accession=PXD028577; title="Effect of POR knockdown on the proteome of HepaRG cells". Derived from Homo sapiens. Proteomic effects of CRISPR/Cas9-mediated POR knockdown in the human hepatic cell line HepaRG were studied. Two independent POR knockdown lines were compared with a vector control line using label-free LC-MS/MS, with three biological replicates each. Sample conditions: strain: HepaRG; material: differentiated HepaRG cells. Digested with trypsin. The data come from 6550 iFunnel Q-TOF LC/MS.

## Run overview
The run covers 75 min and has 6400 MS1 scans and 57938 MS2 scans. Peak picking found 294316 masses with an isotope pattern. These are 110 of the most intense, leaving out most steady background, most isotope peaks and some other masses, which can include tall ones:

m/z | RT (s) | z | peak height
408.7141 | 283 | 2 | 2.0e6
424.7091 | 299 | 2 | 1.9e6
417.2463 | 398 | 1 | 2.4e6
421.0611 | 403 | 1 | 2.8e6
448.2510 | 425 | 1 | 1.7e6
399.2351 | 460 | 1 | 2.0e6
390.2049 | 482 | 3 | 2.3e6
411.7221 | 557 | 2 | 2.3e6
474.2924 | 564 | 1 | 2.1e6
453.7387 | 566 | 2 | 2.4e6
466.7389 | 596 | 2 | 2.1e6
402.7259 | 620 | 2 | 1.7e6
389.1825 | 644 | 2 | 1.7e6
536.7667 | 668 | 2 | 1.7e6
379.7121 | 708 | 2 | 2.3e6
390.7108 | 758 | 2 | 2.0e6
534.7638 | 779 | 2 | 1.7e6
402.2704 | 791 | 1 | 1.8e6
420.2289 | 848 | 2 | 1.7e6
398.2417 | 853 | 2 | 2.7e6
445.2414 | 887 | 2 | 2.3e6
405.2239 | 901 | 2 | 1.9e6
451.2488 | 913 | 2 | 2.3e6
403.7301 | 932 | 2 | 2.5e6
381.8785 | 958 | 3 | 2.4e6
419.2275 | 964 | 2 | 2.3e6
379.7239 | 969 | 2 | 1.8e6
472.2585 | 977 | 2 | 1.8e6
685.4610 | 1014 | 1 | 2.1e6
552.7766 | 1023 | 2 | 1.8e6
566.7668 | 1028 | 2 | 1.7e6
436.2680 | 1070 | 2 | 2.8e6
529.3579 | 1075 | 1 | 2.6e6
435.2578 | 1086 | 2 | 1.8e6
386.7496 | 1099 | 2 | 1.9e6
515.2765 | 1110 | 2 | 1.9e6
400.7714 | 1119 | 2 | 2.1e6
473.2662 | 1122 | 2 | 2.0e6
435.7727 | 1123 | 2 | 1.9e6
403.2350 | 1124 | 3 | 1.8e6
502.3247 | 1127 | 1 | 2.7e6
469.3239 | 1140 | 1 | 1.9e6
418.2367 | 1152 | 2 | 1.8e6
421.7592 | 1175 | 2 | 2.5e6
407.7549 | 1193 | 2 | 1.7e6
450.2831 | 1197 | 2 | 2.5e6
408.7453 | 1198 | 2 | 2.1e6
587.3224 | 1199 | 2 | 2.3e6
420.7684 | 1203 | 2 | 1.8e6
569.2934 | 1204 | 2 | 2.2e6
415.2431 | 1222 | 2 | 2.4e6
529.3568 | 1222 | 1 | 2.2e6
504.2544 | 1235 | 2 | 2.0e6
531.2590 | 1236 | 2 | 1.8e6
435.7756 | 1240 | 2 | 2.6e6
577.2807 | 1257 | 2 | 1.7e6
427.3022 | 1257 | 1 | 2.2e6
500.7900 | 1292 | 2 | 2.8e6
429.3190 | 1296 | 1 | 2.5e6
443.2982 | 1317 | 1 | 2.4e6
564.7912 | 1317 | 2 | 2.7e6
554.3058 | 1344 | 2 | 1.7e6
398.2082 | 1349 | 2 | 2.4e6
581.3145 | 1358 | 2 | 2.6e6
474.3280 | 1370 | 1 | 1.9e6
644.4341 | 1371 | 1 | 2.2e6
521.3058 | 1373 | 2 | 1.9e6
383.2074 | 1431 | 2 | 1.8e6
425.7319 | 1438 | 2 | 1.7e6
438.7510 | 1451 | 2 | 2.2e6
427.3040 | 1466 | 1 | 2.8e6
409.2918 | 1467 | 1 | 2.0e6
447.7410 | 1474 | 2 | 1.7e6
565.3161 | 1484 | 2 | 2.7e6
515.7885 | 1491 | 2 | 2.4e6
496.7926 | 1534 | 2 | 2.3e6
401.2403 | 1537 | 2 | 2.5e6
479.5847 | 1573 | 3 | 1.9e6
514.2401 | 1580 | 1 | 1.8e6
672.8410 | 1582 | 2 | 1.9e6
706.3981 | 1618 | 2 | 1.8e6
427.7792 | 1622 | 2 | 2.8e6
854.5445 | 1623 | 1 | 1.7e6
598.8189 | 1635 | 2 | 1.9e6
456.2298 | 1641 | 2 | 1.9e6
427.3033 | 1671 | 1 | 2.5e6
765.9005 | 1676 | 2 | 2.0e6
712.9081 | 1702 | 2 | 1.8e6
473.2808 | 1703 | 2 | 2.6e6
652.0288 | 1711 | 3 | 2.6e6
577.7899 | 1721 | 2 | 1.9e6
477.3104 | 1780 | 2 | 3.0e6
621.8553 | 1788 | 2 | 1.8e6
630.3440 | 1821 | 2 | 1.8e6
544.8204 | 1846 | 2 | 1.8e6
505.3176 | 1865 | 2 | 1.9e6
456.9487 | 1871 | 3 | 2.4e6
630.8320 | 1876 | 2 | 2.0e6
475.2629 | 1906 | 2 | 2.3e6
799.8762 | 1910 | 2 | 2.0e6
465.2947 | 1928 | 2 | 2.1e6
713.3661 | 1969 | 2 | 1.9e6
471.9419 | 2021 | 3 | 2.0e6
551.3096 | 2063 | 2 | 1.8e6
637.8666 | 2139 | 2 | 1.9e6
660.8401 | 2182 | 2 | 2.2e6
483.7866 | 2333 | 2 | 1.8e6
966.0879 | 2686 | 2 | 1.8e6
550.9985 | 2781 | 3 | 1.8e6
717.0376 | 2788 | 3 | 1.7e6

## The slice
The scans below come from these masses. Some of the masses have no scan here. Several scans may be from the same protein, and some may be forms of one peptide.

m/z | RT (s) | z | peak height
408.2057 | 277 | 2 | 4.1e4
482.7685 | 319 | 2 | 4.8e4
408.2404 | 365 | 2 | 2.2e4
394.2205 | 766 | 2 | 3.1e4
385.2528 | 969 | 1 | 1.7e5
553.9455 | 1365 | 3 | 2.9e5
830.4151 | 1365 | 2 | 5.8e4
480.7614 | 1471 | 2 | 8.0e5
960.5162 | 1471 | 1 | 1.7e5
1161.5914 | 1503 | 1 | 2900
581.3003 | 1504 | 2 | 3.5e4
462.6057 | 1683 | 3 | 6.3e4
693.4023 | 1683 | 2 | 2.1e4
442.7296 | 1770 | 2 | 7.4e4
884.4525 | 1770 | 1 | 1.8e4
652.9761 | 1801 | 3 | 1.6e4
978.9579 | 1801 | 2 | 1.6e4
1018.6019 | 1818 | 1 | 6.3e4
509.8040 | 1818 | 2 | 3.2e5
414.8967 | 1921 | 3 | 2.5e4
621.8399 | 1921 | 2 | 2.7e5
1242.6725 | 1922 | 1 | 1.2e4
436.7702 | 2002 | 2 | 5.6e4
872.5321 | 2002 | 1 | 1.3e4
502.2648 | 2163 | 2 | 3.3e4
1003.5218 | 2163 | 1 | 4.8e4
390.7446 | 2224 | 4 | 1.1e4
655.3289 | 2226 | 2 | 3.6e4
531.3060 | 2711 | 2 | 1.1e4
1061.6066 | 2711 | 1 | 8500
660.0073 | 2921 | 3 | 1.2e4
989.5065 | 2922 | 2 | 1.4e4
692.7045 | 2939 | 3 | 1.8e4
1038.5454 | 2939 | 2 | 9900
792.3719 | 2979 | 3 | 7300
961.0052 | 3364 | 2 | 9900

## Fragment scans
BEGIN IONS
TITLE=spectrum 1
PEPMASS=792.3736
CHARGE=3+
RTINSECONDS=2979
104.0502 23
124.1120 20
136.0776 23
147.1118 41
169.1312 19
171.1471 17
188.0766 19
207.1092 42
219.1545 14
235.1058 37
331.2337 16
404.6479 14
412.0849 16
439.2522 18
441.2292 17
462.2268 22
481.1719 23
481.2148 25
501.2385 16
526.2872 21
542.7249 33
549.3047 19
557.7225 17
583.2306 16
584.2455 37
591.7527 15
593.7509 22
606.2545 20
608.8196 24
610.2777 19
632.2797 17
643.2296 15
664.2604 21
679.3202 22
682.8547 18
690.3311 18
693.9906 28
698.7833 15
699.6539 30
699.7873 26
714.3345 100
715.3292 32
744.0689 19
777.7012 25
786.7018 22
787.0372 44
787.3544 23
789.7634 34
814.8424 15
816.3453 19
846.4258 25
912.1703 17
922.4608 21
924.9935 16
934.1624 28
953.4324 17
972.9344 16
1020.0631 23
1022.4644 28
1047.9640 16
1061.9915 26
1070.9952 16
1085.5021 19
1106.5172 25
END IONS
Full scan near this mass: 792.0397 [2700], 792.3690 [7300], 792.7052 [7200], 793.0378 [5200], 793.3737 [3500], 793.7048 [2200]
Peak labels: none
Best hit: not identified

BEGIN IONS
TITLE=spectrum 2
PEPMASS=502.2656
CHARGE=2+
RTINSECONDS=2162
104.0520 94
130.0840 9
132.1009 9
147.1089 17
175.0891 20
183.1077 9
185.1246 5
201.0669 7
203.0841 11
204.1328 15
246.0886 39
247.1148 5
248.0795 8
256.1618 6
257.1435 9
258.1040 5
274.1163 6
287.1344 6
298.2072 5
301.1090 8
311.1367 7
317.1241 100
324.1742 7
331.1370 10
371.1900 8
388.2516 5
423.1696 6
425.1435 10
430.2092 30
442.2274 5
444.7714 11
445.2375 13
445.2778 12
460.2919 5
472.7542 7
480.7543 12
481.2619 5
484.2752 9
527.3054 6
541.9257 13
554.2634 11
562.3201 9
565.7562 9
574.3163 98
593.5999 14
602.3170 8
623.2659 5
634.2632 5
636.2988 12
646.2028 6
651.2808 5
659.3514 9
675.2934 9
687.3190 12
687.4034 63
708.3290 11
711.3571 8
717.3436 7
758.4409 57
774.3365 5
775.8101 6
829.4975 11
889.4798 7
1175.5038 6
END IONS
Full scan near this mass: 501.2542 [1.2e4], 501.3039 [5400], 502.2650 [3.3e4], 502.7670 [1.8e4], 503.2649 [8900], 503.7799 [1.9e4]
Peak labels:
m/z 204.13: y2 +GK
m/z 388.25: y4 +AL
m/z 574.32: y6 +AD
m/z 687.40: y7 +I
m/z 758.44: y8 +A
m/z 889.48: y9 +M
m/z 445.24: y9^2
m/z 246.09: b2 +(carb)-AM
m/z 317.12: b3 +A
m/z 430.21: b4 +I
m/z 687.32: b7 +ADA
m/z 130.08: y1-NH3
m/z 175.09: internal-MA-CO
m/z 203.08: internal-MA
m/z 256.16: internal-AIA
m/z 371.19: internal-AIAD
m/z 104.05: immonium M
Best hit: (carb)-AMAIADALGK
Match confidence: 0.90
Protein: UDP-glucuronosyltransferase 1A6 (UGT1A6, P19224) (or a close relative)

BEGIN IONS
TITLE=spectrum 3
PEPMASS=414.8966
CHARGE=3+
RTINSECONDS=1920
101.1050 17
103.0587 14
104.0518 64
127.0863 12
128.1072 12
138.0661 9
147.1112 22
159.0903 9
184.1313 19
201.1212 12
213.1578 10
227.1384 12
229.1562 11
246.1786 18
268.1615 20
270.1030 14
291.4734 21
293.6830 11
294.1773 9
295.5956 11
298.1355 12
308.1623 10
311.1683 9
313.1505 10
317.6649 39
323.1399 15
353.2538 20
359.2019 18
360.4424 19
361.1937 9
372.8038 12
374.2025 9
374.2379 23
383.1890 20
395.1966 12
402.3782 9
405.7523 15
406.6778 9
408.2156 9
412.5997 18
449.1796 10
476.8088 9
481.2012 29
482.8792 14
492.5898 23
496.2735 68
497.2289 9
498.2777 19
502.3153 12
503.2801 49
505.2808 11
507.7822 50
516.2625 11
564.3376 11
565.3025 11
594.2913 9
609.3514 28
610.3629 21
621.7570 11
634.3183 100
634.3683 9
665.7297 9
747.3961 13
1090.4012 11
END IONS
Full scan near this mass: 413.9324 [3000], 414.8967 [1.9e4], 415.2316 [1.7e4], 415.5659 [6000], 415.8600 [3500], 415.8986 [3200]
Peak labels:
m/z 147.11: y1 +K
m/z 246.18: y2 +V
m/z 374.24: y3 +Q
m/z 503.28: y4 +E
m/z 634.32: y5 +M
m/z 317.66: y5^2
m/z 747.40: y6 +I
m/z 374.20: y6^2
m/z 507.78: y9^2 +PGL
m/z 565.30: y10^2 +D
m/z 383.19: b4
m/z 496.27: b5 +L
m/z 609.35: b6 +I
m/z 229.16: y2-NH3
m/z 308.16: b3-H2O
m/z 201.12: a2
m/z 268.16: internal-PGL
m/z 101.11: immonium K
m/z 104.05: immonium M
Best hit: LDPGLIMEQVK
Match confidence: 0.99
Protein: Mitochondrial import inner membrane translocase subunit Tim13 (TIMM13, Q9Y5L4)

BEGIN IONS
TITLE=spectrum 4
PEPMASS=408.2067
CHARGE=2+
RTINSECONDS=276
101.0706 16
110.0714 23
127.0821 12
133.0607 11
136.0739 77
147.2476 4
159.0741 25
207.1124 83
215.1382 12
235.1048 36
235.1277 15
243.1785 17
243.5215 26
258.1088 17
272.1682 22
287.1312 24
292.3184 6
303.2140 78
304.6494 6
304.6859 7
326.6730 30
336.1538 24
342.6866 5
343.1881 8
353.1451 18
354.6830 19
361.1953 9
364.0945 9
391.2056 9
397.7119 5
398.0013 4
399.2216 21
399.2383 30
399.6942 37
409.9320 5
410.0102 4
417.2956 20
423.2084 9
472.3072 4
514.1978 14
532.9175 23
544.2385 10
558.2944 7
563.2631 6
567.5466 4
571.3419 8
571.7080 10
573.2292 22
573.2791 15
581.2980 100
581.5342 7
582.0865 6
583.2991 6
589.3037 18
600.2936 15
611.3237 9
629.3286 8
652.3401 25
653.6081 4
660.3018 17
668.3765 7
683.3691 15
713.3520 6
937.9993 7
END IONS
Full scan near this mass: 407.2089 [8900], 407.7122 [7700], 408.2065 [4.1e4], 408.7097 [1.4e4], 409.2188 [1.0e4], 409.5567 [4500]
Peak labels: none
Best hit: no reliable match

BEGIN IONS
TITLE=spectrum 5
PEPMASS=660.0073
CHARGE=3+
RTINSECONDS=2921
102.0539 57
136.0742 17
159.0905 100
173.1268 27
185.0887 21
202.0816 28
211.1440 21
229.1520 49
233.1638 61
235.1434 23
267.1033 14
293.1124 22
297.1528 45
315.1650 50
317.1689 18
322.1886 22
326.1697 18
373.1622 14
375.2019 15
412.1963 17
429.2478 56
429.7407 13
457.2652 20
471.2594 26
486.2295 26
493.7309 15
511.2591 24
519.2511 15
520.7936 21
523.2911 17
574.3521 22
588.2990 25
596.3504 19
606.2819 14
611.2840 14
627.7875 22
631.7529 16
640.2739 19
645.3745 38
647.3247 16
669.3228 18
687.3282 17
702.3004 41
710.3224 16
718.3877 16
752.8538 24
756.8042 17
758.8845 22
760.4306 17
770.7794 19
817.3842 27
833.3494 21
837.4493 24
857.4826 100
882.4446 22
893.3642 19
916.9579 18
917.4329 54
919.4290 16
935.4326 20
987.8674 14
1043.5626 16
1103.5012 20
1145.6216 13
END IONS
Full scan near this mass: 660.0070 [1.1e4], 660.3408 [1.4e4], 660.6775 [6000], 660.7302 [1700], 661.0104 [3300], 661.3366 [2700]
Peak labels:
m/z 574.35: y5
m/z 760.43: y6 +W
m/z 857.48: y7 +P
m/z 429.25: y7^2
m/z 1043.56: y8 +W
m/z 758.88: y13^2
m/z 202.08: b2 +NS
m/z 315.17: b3 +L
m/z 519.25: b5 +FG
m/z 606.28: b6 +S
m/z 935.43: b9 +VET
m/z 297.15: b3-H2O
m/z 687.33: b7-H2O
m/z 817.38: b8-NH3
m/z 917.43: b9-H2O
m/z 1103.50: b10-H2O
m/z 412.20: internal-PWQ
m/z 102.05: immonium E
m/z 159.09: immonium W
Best hit: NSLFGSVETWPWQVLSK
Match confidence: 0.99
Protein: Heme-binding protein 1 (HEBP1, Q9NRV9)

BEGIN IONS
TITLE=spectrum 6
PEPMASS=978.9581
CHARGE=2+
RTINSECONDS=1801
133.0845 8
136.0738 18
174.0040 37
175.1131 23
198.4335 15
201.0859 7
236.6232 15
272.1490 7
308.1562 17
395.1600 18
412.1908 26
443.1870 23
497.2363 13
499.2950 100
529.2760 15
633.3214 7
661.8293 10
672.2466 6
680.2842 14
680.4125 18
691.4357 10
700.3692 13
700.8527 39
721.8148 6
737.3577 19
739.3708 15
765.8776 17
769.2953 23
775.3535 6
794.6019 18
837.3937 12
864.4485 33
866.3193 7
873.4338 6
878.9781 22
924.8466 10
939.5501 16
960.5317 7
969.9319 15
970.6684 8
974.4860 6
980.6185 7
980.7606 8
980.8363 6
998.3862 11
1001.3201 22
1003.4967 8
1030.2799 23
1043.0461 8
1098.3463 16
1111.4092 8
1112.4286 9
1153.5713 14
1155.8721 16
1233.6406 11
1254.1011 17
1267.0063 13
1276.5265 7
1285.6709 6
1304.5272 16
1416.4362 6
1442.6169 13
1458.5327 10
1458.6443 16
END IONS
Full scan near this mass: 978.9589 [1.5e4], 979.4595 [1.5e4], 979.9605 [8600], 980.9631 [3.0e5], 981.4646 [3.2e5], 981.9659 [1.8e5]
Peak labels:
m/z 499.30: y4
m/z 960.53: y8
m/z 1285.67: y11 +PNN
m/z 700.37: y12^2 +N
m/z 672.25: b5
m/z 769.30: b6 +P
m/z 1111.41: b9 +NNN
m/z 1458.64: b12 +PIH
m/z 529.28: y9-NH3^2
m/z 866.32: b7-NH3
m/z 1304.53: b11-NH3
Best hit: (pyro)-QWMENPNNNPIHPNLR
Match confidence: 0.90
Protein: Aminopeptidase N (ANPEP, P15144)

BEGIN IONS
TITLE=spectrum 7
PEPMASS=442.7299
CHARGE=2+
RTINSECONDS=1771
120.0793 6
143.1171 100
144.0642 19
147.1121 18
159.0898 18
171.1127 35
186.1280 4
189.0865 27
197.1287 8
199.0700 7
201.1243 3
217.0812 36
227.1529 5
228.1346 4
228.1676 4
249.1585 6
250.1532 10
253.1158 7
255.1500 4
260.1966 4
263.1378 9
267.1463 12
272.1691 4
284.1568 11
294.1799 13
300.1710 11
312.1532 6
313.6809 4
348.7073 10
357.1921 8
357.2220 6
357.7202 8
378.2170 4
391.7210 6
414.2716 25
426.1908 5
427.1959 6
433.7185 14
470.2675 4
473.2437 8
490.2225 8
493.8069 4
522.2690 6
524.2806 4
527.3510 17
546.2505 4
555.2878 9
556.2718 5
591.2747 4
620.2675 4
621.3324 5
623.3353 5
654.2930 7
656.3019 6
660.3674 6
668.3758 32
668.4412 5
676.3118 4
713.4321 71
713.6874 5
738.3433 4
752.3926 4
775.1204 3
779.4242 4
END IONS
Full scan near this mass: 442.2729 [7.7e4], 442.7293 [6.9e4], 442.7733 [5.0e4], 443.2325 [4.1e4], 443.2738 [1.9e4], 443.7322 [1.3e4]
Peak labels:
m/z 147.11: y1 +K
m/z 294.18: y2 +F
m/z 555.29: y4 +NF
m/z 668.38: y5 +L
m/z 217.08: b2 +DT
m/z 591.27: b5 +LNF
m/z 738.34: b6 +F
m/z 752.39: y6-NH3
m/z 199.07: b2-H2O
m/z 312.15: b3-H2O
m/z 189.09: a2
m/z 433.72: p-H2O^2
m/z 522.27: internal-LNFF
m/z 120.08: immonium F
Best hit: DTLNFFK
Match confidence: 0.95
Protein: UDP-glucuronosyltransferase 1A6 (UGT1A6, P19224)

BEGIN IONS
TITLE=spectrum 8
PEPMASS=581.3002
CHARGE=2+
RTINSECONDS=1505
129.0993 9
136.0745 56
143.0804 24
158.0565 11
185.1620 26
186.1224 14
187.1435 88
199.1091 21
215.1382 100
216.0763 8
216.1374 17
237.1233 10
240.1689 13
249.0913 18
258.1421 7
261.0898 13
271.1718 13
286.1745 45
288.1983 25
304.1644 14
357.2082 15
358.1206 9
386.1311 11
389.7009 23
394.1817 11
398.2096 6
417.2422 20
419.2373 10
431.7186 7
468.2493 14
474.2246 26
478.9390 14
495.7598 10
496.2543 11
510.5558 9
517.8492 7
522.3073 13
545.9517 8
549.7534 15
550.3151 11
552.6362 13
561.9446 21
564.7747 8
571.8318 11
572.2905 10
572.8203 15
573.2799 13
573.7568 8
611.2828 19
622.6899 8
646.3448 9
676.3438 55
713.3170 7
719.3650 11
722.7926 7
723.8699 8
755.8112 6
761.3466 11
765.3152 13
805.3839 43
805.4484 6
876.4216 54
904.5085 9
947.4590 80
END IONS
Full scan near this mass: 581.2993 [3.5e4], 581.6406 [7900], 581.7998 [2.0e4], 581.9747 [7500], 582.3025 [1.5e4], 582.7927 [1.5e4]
Peak labels:
m/z 288.20: y2 +LR
m/z 417.24: y3 +E
m/z 676.34: y5 +MQ
m/z 805.38: y6 +E
m/z 876.42: y7 +A
m/z 947.46: y8 +A
m/z 215.14: b2 +TL
m/z 286.17: b3 +A
m/z 357.21: b4 +A
m/z 271.17: y2-NH3
m/z 187.14: a2
m/z 572.29: p-H2O^2
m/z 143.08: internal-AA
m/z 261.09: internal-EM
Best hit: TLAAEMQELR
Match confidence: 0.99
Protein: Cell cycle and apoptosis regulator protein 2 (CCAR2, Q8N163)

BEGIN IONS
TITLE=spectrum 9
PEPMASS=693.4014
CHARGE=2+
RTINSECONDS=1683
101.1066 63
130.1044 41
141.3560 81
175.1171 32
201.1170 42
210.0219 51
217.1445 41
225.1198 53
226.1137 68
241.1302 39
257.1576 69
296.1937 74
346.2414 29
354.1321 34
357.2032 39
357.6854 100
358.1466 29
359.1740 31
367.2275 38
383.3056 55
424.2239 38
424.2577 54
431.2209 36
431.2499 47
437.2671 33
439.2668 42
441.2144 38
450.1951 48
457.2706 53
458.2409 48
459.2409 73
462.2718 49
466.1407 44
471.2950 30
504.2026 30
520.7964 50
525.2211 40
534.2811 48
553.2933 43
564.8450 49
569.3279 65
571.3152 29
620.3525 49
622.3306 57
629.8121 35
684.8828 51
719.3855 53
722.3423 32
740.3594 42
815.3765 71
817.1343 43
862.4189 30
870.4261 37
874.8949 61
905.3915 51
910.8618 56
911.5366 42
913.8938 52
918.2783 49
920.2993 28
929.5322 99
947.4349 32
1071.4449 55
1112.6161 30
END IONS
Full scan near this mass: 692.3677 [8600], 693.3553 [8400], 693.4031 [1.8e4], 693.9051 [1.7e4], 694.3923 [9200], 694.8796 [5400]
Peak labels:
m/z 175.12: y1 +R
m/z 459.24: y3 +HF
m/z 719.39: y5 +FI
m/z 929.53: y7 +PL
m/z 257.16: b2 +KQ
m/z 457.27: b4 +VT
m/z 1112.62: y9-NH3
m/z 620.35: y10-H2O^2
m/z 101.11: a1
m/z 684.88: p-NH3^2
Best hit: KQVTPLFIHFR
Match confidence: 0.90
Protein: Aminopeptidase N (ANPEP, P15144)

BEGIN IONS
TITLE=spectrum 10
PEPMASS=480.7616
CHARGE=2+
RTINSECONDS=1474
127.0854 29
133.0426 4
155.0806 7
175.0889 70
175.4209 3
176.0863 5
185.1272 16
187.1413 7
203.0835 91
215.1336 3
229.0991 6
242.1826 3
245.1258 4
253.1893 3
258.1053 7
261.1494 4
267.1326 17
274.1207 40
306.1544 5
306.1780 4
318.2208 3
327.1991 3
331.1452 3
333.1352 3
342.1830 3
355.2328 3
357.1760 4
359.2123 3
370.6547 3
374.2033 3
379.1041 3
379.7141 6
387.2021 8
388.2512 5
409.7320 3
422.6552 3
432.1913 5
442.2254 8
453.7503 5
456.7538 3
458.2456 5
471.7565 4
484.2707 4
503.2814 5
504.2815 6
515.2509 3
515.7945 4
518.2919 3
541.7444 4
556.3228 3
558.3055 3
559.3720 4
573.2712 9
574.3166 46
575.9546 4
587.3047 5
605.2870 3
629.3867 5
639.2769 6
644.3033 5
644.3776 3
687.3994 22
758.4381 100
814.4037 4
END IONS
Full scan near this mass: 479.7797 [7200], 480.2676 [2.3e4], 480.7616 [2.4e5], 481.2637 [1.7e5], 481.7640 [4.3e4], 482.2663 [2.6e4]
Relative to scan 2, the neutral mass is about 43.01 Da lighter. Recurring here: that scan's y4, y6, y7 and y8. Shifted by that mass: that scan's b2 to 203.08, b3 to 274.12, b4 to 387.20, b7 to 644.30.
Peak labels:
m/z 388.25: y4
m/z 503.28: y5 +D
m/z 574.32: y6 +A
m/z 687.40: y7 +I
m/z 758.44: y8 +A
m/z 203.08: b2 +AM
m/z 274.12: b3 +A
m/z 387.20: b4 +I
m/z 458.25: b5 +A
m/z 573.27: b6 +D
m/z 644.30: b7 +A
m/z 814.40: b9 +LG
m/z 175.09: a2
m/z 471.76: p-H2O^2
m/z 185.13: internal-AI
m/z 258.11: internal-ADA
m/z 357.18: internal-DALG
Best hit: AMAIADALGK
Match confidence: 0.99
Protein: UDP-glucuronosyltransferase 1A6 (UGT1A6, P19224) (or a close relative)

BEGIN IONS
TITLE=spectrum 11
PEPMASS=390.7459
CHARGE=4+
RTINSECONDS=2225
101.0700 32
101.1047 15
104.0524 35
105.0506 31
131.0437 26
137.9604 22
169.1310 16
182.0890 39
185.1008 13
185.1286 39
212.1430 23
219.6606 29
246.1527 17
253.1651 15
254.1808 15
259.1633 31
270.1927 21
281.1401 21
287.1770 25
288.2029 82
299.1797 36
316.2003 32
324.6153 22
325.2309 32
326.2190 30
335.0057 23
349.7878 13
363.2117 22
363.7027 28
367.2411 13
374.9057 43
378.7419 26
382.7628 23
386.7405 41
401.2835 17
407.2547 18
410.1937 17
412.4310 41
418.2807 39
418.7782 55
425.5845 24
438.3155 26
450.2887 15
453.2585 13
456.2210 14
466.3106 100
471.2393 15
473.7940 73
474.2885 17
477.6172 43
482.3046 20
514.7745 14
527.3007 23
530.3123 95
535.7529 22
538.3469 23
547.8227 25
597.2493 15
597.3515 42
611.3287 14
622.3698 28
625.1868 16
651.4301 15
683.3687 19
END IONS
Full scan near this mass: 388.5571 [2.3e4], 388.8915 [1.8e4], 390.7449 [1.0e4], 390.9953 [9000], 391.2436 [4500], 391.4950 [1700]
Peak labels:
m/z 288.20: y2 +IR
m/z 401.28: y3 +I
m/z 538.35: y4 +H
m/z 651.43: y5 +L
m/z 326.22: y5^2
m/z 382.76: y6^2 +L
m/z 418.28: y7^2 +A
m/z 482.30: y8^2 +Q
m/z 547.82: y9^2 +M
m/z 270.19: b2 +IR
m/z 367.24: b3 +P
m/z 466.31: b4 +V
m/z 597.35: b5 +M
m/z 299.18: b5^2
m/z 363.21: b6^2 +Q
m/z 473.79: y8-NH3^2
m/z 253.17: b2-NH3
m/z 438.32: a4
m/z 101.07: immonium Q
m/z 104.05: immonium M
Best hit: IRPVMQALLHIIR
Match confidence: 0.99
Protein: Importin-7 (IPO7, O95373)

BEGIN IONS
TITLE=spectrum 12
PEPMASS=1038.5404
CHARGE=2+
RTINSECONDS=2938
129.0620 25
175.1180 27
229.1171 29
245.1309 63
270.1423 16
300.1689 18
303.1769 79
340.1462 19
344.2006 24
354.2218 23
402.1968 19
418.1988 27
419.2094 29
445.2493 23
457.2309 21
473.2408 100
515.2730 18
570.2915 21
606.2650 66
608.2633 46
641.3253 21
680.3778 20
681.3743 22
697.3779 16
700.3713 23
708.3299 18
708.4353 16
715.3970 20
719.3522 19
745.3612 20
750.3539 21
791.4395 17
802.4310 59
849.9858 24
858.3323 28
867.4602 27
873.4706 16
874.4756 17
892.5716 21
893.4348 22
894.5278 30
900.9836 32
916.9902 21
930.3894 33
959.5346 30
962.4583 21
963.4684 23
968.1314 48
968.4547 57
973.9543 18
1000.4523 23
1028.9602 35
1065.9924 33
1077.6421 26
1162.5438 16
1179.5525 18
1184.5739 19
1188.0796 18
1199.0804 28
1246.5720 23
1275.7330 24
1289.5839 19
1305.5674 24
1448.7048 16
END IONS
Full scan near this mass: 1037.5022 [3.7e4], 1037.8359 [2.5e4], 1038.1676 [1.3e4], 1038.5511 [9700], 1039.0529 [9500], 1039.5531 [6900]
Peak labels:
m/z 175.12: y1 +R
m/z 1275.73: y13
m/z 802.43: y16^2 +PAC(cam)
m/z 245.13: b2 +ML
m/z 344.20: b3 +V
m/z 473.24: b4 +E
m/z 570.29: b5 +P
m/z 641.33: b6 +A
m/z 1000.45: b10
m/z 1184.57: b12 +LA
Best hit: MLVEPAC(cam)GAALAAIYSGLLR
Match confidence: 0.90
Protein: Serine dehydratase-like (SDSL, Q96GA7)

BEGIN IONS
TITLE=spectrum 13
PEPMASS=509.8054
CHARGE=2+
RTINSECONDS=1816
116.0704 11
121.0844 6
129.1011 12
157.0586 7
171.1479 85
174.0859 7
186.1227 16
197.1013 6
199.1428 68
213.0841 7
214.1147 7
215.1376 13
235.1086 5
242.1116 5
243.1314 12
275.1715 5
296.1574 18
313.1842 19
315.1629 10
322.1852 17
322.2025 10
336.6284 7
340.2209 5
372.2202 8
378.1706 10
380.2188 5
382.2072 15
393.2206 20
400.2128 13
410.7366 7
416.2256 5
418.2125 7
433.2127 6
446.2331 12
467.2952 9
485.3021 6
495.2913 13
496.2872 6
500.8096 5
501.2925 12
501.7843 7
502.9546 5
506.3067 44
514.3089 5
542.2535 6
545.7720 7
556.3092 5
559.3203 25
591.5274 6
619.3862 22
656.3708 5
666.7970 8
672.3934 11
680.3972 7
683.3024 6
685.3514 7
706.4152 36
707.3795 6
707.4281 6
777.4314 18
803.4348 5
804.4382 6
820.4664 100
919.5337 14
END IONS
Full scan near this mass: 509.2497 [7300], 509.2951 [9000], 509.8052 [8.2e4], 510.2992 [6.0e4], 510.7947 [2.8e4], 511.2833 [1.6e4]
Peak labels:
m/z 322.19: y2 +FR
m/z 393.22: y3 +A
m/z 506.31: y4 +L
m/z 619.39: y5 +I
m/z 706.42: y6 +S
m/z 820.47: y7 +N
m/z 410.74: y7^2
m/z 919.53: y8 +V
m/z 199.14: b2 +VV
m/z 313.18: b3 +N
m/z 400.21: b4 +S
m/z 803.43: y7-NH3
m/z 296.16: b3-NH3
m/z 382.21: b4-H2O
m/z 495.29: b5-H2O
m/z 680.40: b7-NH3
m/z 171.15: a2
m/z 372.22: a4
m/z 500.81: p-H2O^2
m/z 501.29: p-NH3^2
m/z 315.16: internal-NSI
Best hit: VVNSILAFR
Match confidence: 0.99
Protein: Aminoacylase-1 (ACY1, Q03154)

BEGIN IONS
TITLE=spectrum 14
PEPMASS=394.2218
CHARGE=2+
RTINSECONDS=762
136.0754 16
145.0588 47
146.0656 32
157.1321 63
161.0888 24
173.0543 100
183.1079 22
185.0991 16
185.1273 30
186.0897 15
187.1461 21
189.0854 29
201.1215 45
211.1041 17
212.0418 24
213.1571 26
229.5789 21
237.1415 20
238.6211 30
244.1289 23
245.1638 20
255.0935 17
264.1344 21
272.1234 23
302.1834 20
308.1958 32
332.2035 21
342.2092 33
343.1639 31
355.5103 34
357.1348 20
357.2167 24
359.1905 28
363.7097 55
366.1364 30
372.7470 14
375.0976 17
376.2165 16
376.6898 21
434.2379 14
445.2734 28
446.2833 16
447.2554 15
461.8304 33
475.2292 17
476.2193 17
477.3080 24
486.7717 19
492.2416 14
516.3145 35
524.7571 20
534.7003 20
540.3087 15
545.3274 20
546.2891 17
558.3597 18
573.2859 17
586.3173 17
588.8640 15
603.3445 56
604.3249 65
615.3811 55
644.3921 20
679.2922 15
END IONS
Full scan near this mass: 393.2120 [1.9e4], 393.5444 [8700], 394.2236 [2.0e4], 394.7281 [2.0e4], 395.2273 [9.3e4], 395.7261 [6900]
Peak labels:
m/z 445.27: y4
m/z 516.31: y5 +A
m/z 615.38: y6 +V
m/z 308.20: y6^2
m/z 173.05: b1 +(carb)-E
m/z 272.12: b2 +V
m/z 343.16: b3 +A
m/z 357.22: y3-NH3
m/z 145.06: a1
m/z 244.13: a2
Best hit: (carb)-EVAAQVK
Match confidence: 0.65
Alternative assignments: anything else (prob. 0.35)
Protein: Parkinson disease protein 7 (PARK7, Q99497), if the peptide is right

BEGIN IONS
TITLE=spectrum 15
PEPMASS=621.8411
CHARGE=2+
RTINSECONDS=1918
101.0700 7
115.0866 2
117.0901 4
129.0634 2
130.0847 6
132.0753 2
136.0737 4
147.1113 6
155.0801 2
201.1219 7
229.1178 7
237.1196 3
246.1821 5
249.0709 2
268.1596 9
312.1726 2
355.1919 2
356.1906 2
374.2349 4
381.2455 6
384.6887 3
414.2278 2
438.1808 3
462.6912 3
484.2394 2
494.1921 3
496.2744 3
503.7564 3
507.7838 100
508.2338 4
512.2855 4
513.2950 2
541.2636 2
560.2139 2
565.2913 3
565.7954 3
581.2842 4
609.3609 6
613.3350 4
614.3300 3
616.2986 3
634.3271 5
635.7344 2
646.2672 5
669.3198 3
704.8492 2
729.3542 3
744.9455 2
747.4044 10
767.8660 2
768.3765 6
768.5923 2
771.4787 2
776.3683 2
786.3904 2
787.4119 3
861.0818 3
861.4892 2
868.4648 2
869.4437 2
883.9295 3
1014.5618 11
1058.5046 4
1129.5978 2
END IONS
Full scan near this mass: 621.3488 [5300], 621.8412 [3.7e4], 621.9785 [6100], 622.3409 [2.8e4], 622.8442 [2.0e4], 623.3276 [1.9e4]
Same neutral mass as scan 3, at another charge and at about the same time. The peaks in common include scan 3's b6, y1, y2, y3, y5, y6, y9^2 and y10^2.
Peak labels:
m/z 147.11: y1 +K
m/z 246.18: y2 +V
m/z 374.23: y3 +Q
m/z 634.33: y5 +ME
m/z 747.40: y6 +I
m/z 1014.56: y9 +PGL
m/z 507.78: y9^2
m/z 1129.60: y10 +D
m/z 565.29: y10^2
m/z 229.12: b2 +LD
m/z 496.27: b5 +PGL
m/z 609.36: b6 +I
m/z 869.44: b8 +ME
m/z 130.08: y1-NH3
m/z 201.12: a2
m/z 613.34: p-NH3^2
m/z 155.08: internal-PG
m/z 381.25: internal-PGLI
m/z 512.29: internal-PGLIM
m/z 101.07: immonium Q
m/z 565.80: y10^2 M+1
Best hit: LDPGLIMEQVK
Match confidence: 0.99
Protein: Mitochondrial import inner membrane translocase subunit Tim13 (TIMM13, Q9Y5L4)

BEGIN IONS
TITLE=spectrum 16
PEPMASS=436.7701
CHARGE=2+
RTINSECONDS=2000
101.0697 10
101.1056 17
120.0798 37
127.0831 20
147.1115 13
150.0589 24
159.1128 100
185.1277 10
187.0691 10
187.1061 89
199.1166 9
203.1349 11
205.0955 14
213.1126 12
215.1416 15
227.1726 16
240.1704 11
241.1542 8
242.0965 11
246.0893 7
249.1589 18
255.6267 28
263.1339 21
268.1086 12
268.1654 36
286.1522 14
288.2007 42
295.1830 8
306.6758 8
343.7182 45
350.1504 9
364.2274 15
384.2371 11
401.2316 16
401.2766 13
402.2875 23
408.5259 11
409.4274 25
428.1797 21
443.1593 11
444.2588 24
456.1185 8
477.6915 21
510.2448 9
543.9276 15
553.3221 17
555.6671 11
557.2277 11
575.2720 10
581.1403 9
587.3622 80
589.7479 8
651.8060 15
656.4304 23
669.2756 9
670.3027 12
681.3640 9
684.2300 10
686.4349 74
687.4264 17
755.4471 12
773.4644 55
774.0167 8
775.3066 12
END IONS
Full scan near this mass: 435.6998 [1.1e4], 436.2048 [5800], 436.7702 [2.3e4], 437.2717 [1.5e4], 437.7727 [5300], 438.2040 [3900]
Peak labels:
m/z 288.20: y2 +LR
m/z 587.36: y4 +WL
m/z 686.43: y5 +V
m/z 343.72: y5^2
m/z 773.46: y6 +S
m/z 187.11: b2 +VS
m/z 755.45: y6-H2O
m/z 268.17: b3-H2O
m/z 159.11: a2
m/z 227.17: internal-LL
m/z 286.15: internal-VW
Best hit: VSVWLLR
Match confidence: 0.98
Protein: UDP-glucuronosyltransferase 1A6 (UGT1A6, P19224)

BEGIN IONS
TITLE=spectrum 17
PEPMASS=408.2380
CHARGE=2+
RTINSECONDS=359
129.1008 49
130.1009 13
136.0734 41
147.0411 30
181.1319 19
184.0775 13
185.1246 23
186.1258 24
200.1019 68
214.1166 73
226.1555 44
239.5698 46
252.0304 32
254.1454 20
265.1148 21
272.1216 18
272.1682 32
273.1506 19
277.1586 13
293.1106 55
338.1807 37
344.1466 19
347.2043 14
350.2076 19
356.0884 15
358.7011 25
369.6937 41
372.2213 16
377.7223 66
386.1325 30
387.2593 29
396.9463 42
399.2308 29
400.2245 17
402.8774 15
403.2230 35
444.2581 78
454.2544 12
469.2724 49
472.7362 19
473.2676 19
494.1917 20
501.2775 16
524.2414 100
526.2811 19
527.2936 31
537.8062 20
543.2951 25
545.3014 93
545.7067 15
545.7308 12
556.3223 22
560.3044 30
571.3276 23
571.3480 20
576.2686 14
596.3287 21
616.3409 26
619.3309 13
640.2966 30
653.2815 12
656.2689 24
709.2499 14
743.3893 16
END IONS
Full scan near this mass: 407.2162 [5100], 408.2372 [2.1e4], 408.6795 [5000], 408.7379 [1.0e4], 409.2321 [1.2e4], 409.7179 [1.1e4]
Peak labels:
m/z 272.17: y2 +PR
m/z 444.26: y4 +TA
m/z 545.30: y5 +T
m/z 273.15: y5^2
m/z 358.70: y6^2 +K(carb)
m/z 372.22: b3 +VK(carb)T
m/z 473.27: b4 +T
m/z 214.12: y4-NH3^2
m/z 527.29: y5-H2O
m/z 254.15: b2-NH3
m/z 399.23: p-H2O^2
Best hit: VK(carb)TTAPR
Match confidence: 0.60
Alternative assignments: (carb)-VKTTAPR (prob. 0.20); anything else (prob. 0.20)
Positional isomers that this scan does not fully resolve.
Protein: Vesicle-associated membrane protein-associated protein A (VAPA, Q9P0L0) (or a close relative)

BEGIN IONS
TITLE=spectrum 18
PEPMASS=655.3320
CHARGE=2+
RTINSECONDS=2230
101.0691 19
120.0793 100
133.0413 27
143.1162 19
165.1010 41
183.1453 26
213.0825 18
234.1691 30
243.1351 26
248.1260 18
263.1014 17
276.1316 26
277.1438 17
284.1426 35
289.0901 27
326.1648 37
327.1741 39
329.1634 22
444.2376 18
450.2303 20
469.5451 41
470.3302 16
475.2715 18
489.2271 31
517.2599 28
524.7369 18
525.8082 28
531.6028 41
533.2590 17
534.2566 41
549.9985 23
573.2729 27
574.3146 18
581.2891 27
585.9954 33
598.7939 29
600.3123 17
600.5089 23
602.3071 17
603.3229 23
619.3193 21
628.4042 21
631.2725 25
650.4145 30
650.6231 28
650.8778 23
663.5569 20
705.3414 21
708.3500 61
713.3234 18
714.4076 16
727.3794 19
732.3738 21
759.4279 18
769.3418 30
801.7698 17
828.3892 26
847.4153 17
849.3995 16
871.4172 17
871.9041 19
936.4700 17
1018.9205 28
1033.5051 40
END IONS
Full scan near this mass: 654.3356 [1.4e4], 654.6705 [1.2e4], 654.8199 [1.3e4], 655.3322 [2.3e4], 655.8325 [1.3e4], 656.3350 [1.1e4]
Peak labels:
m/z 708.35: y6
m/z 871.42: y7 +Y
m/z 598.79: y10^2 +PDL
m/z 326.16: b3 +LPD
m/z 602.31: b5 +LY
m/z 120.08: immonium F
Best hit: LPDLYPFGTMR
Match confidence: 0.35
Alternative assignments: anything else (prob. 0.65)
Protein: Probable ATP-dependent RNA helicase DDX17 (DDX17, Q92841), if the peptide is right

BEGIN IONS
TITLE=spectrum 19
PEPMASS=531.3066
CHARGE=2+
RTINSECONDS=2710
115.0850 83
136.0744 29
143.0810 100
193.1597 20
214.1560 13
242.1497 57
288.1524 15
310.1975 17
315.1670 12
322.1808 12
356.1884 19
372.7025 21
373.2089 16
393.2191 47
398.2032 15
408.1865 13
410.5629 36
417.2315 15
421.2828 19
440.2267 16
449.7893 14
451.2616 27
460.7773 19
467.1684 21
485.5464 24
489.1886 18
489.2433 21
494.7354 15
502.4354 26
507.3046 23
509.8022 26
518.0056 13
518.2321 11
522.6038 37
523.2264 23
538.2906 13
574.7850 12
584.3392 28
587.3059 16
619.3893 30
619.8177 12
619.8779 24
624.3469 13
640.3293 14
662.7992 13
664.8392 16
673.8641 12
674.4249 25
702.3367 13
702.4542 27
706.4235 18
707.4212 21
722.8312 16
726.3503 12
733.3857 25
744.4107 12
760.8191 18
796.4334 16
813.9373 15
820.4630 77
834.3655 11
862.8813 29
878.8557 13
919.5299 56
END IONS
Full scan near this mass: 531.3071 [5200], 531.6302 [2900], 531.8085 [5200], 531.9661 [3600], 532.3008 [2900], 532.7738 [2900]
Against scan 13, the neutral mass is about 43.00 Da heavier. Shared peaks include that scan's y2, y3, y5, y6, y7 and y8. Moved by the same mass: scan 13's b2 to 242.15, b3 to 356.19.
Peak labels:
m/z 322.18: y2 +FR
m/z 393.22: y3 +A
m/z 619.39: y5 +IL
m/z 310.20: y5^2
m/z 706.42: y6 +S
m/z 820.46: y7 +N
m/z 919.53: y8 +V
m/z 143.08: b1 +(carb)-V
m/z 242.15: b2 +V
m/z 356.19: b3 +N
m/z 451.26: y8-H2O^2
m/z 538.29: b5-H2O
m/z 115.09: a1
m/z 214.16: a2
m/z 315.17: internal-NSI
Best hit: (carb)-VVNSILAFR
Match confidence: 0.85
Alternative assignments: anything else (prob. 0.15)
Protein: Aminoacylase-1 (ACY1, Q03154)

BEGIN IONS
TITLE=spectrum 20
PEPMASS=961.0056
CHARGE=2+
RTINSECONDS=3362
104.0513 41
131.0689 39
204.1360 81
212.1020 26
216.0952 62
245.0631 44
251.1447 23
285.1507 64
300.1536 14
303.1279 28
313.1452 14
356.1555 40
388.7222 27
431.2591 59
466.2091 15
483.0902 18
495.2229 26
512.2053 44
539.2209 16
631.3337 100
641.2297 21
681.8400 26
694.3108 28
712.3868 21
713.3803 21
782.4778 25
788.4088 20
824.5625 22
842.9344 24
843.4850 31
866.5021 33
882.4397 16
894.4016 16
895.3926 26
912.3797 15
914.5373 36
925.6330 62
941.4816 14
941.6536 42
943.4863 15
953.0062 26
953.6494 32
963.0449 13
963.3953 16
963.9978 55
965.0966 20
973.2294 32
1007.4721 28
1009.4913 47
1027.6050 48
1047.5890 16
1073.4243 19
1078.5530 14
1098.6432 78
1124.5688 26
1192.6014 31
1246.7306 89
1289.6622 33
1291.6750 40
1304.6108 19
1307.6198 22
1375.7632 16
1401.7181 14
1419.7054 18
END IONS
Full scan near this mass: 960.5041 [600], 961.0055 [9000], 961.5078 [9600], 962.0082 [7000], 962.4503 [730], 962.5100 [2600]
Peak labels:
m/z 204.14: y2 +GK
m/z 431.26: y4 +LN
m/z 631.33: y6 +EA
m/z 843.49: y8 +IV
m/z 914.54: y9 +A
m/z 1027.61: y10 +L
m/z 1098.64: y11 +A
m/z 212.10: b3 +GPG
m/z 313.15: b4 +T
m/z 894.40: b9
m/z 1007.47: b10 +L
m/z 1419.71: b14
m/z 712.39: y7-H2O
m/z 713.38: y7-NH3
m/z 1401.72: b14-H2O
m/z 300.15: internal-VEA
m/z 495.22: internal-FEFA
Best hit: GPGTSFEFALAIVEALNGK
Match confidence: 0.99
Protein: Parkinson disease protein 7 (PARK7, Q99497)

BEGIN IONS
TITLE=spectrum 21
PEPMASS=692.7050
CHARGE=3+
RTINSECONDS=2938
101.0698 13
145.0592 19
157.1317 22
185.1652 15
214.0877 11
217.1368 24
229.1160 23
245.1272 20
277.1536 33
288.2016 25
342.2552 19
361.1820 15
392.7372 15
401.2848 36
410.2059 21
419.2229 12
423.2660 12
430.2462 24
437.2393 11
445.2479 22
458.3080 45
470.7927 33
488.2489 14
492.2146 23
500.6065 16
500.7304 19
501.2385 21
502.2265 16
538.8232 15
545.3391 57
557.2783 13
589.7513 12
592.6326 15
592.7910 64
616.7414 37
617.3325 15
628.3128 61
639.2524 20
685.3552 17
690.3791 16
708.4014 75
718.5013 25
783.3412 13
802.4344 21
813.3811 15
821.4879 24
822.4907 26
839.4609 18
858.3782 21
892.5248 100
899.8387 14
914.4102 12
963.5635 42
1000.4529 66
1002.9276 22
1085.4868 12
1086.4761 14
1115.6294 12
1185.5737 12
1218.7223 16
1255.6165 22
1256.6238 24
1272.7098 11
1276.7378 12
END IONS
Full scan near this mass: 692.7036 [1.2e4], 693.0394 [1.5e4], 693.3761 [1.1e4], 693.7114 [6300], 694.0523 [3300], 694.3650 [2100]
Same neutral mass as scan 12, at another charge and at about the same time. The peaks in common include scan 12's b2, b10 and y16^2.
Peak labels:
m/z 288.20: y2 +LR
m/z 401.28: y3 +L
m/z 458.31: y4 +G
m/z 545.34: y5 +S
m/z 708.40: y6 +Y
m/z 821.49: y7 +I
m/z 892.52: y8 +A
m/z 963.56: y9 +A
m/z 538.82: y10^2 +L
m/z 1218.72: y12 +AA
m/z 802.43: y16^2
m/z 245.13: b2 +ML
m/z 858.38: b8
m/z 1000.45: b10 +AA
m/z 1255.62: b13 +LAA
m/z 783.34: b7-H2O
m/z 217.14: a2
m/z 145.06: internal-SG
m/z 229.12: internal-VE
m/z 277.15: internal-IY
m/z 1256.62: b13 M+1
Best hit: MLVEPAC(cam)GAALAAIYSGLLR
Match confidence: 0.99
Protein: Serine dehydratase-like (SDSL, Q96GA7)

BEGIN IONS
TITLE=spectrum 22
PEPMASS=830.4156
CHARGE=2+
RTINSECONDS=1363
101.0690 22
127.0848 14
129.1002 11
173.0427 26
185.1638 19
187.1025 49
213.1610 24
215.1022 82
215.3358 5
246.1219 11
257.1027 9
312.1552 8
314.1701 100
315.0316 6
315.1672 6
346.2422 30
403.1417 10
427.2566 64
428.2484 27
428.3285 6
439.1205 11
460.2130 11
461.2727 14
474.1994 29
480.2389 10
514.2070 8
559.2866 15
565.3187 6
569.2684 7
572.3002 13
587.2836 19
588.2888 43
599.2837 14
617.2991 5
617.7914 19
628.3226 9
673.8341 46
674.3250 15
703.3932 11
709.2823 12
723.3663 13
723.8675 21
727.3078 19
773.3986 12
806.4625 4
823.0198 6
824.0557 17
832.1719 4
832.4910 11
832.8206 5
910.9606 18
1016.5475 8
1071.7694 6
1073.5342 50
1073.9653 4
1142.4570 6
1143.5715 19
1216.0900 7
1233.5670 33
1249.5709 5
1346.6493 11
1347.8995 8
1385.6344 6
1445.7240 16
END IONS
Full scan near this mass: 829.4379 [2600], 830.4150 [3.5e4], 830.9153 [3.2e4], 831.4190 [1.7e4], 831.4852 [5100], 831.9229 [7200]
Peak labels:
m/z 346.24: y3 +AKK
m/z 461.27: y4 +D
m/z 703.39: y6 +LE
m/z 1073.53: y10
m/z 1233.57: y11 +C(cam)
m/z 617.30: y11^2
m/z 1346.65: y12 +I
m/z 673.83: y12^2
m/z 1445.72: y13 +V
m/z 723.37: y13^2
m/z 215.10: b2 +DV
m/z 314.17: b3 +V
m/z 427.26: b4 +I
m/z 587.28: b5 +C(cam)
m/z 1385.63: b13
m/z 129.10: y1-H2O
m/z 572.30: y5-H2O
m/z 773.40: y7-NH3
m/z 480.24: y9-NH3^2
m/z 569.27: b5-H2O
m/z 559.29: a5
m/z 185.16: internal-VI-CO
m/z 213.16: internal-VI
m/z 315.17: internal-DAK
m/z 723.87: y13^2 M+1
Best hit: DVVIC(cam)PDASLEDAKK
Match confidence: 0.99
Protein: Parkinson disease protein 7 (PARK7, Q99497)

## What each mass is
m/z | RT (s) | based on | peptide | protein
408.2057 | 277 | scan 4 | unknown | -
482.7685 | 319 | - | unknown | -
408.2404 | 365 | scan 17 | VK(carb)TTAPR (site uncertain) | VAPA (or a close relative)
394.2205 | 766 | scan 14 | (carb)-EVAAQVK (uncertain) | PARK7, if the peptide is right
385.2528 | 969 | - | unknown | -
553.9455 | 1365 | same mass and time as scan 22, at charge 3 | DVVIC(cam)PDASLEDAKK | PARK7
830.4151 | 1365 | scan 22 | DVVIC(cam)PDASLEDAKK | PARK7
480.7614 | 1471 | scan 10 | AMAIADALGK | UGT1A6 (or a close relative)
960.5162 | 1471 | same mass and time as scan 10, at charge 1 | AMAIADALGK | UGT1A6 (or a close relative)
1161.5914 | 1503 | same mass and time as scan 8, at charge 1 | TLAAEMQELR | CCAR2
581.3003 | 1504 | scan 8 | TLAAEMQELR | CCAR2
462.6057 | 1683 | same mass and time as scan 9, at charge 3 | KQVTPLFIHFR | ANPEP
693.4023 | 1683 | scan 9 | KQVTPLFIHFR | ANPEP
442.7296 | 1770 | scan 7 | DTLNFFK | UGT1A6
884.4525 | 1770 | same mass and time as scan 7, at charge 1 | DTLNFFK | UGT1A6
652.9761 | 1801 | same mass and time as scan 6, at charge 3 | (pyro)-QWMENPNNNPIHPNLR | ANPEP
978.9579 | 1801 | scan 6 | (pyro)-QWMENPNNNPIHPNLR | ANPEP
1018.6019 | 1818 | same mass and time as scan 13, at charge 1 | VVNSILAFR | ACY1
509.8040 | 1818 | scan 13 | VVNSILAFR | ACY1
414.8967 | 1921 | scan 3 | LDPGLIMEQVK | TIMM13
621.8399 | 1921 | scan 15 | LDPGLIMEQVK | TIMM13
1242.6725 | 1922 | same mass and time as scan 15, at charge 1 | LDPGLIMEQVK | TIMM13
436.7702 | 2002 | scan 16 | VSVWLLR | UGT1A6
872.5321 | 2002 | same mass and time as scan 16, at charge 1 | VSVWLLR | UGT1A6
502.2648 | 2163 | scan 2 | (carb)-AMAIADALGK | UGT1A6 (or a close relative)
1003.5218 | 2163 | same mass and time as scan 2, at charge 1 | (carb)-AMAIADALGK | UGT1A6 (or a close relative)
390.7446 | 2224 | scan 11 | IRPVMQALLHIIR | IPO7
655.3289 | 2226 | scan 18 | LPDLYPFGTMR (only a guess) | DDX17, if the peptide is right
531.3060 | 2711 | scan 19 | (carb)-VVNSILAFR | ACY1
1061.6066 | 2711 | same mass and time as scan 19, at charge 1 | (carb)-VVNSILAFR | ACY1
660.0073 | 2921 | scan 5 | NSLFGSVETWPWQVLSK | HEBP1
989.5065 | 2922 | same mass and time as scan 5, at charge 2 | NSLFGSVETWPWQVLSK | HEBP1
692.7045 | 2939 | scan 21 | MLVEPAC(cam)GAALAAIYSGLLR | SDSL
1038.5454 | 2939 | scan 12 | MLVEPAC(cam)GAALAAIYSGLLR | SDSL
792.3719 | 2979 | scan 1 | unknown | -
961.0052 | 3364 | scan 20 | GPGTSFEFALAIVEALNGK | PARK7

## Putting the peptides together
- Scans 2, 7, 10 and 16: 3 peptides of UDP-glucuronosyltransferase 1A6 (UGT1A6, P19224). These scans cover residues 134-140, 250-256 and 318-327 of its 532 residues. 1 of the peptides could also come from a close relative.
- Scans 6 and 9: 2 peptides of Aminopeptidase N (ANPEP, P15144). These scans cover residues 724-734 and 778-793 of its 967 residues.
- Scans 20 and 22: 2 peptides of Parkinson disease protein 7 (PARK7, Q99497). These scans cover residues 49-63 and 157-175 of its 189 residues. Scan 14 may belong here too.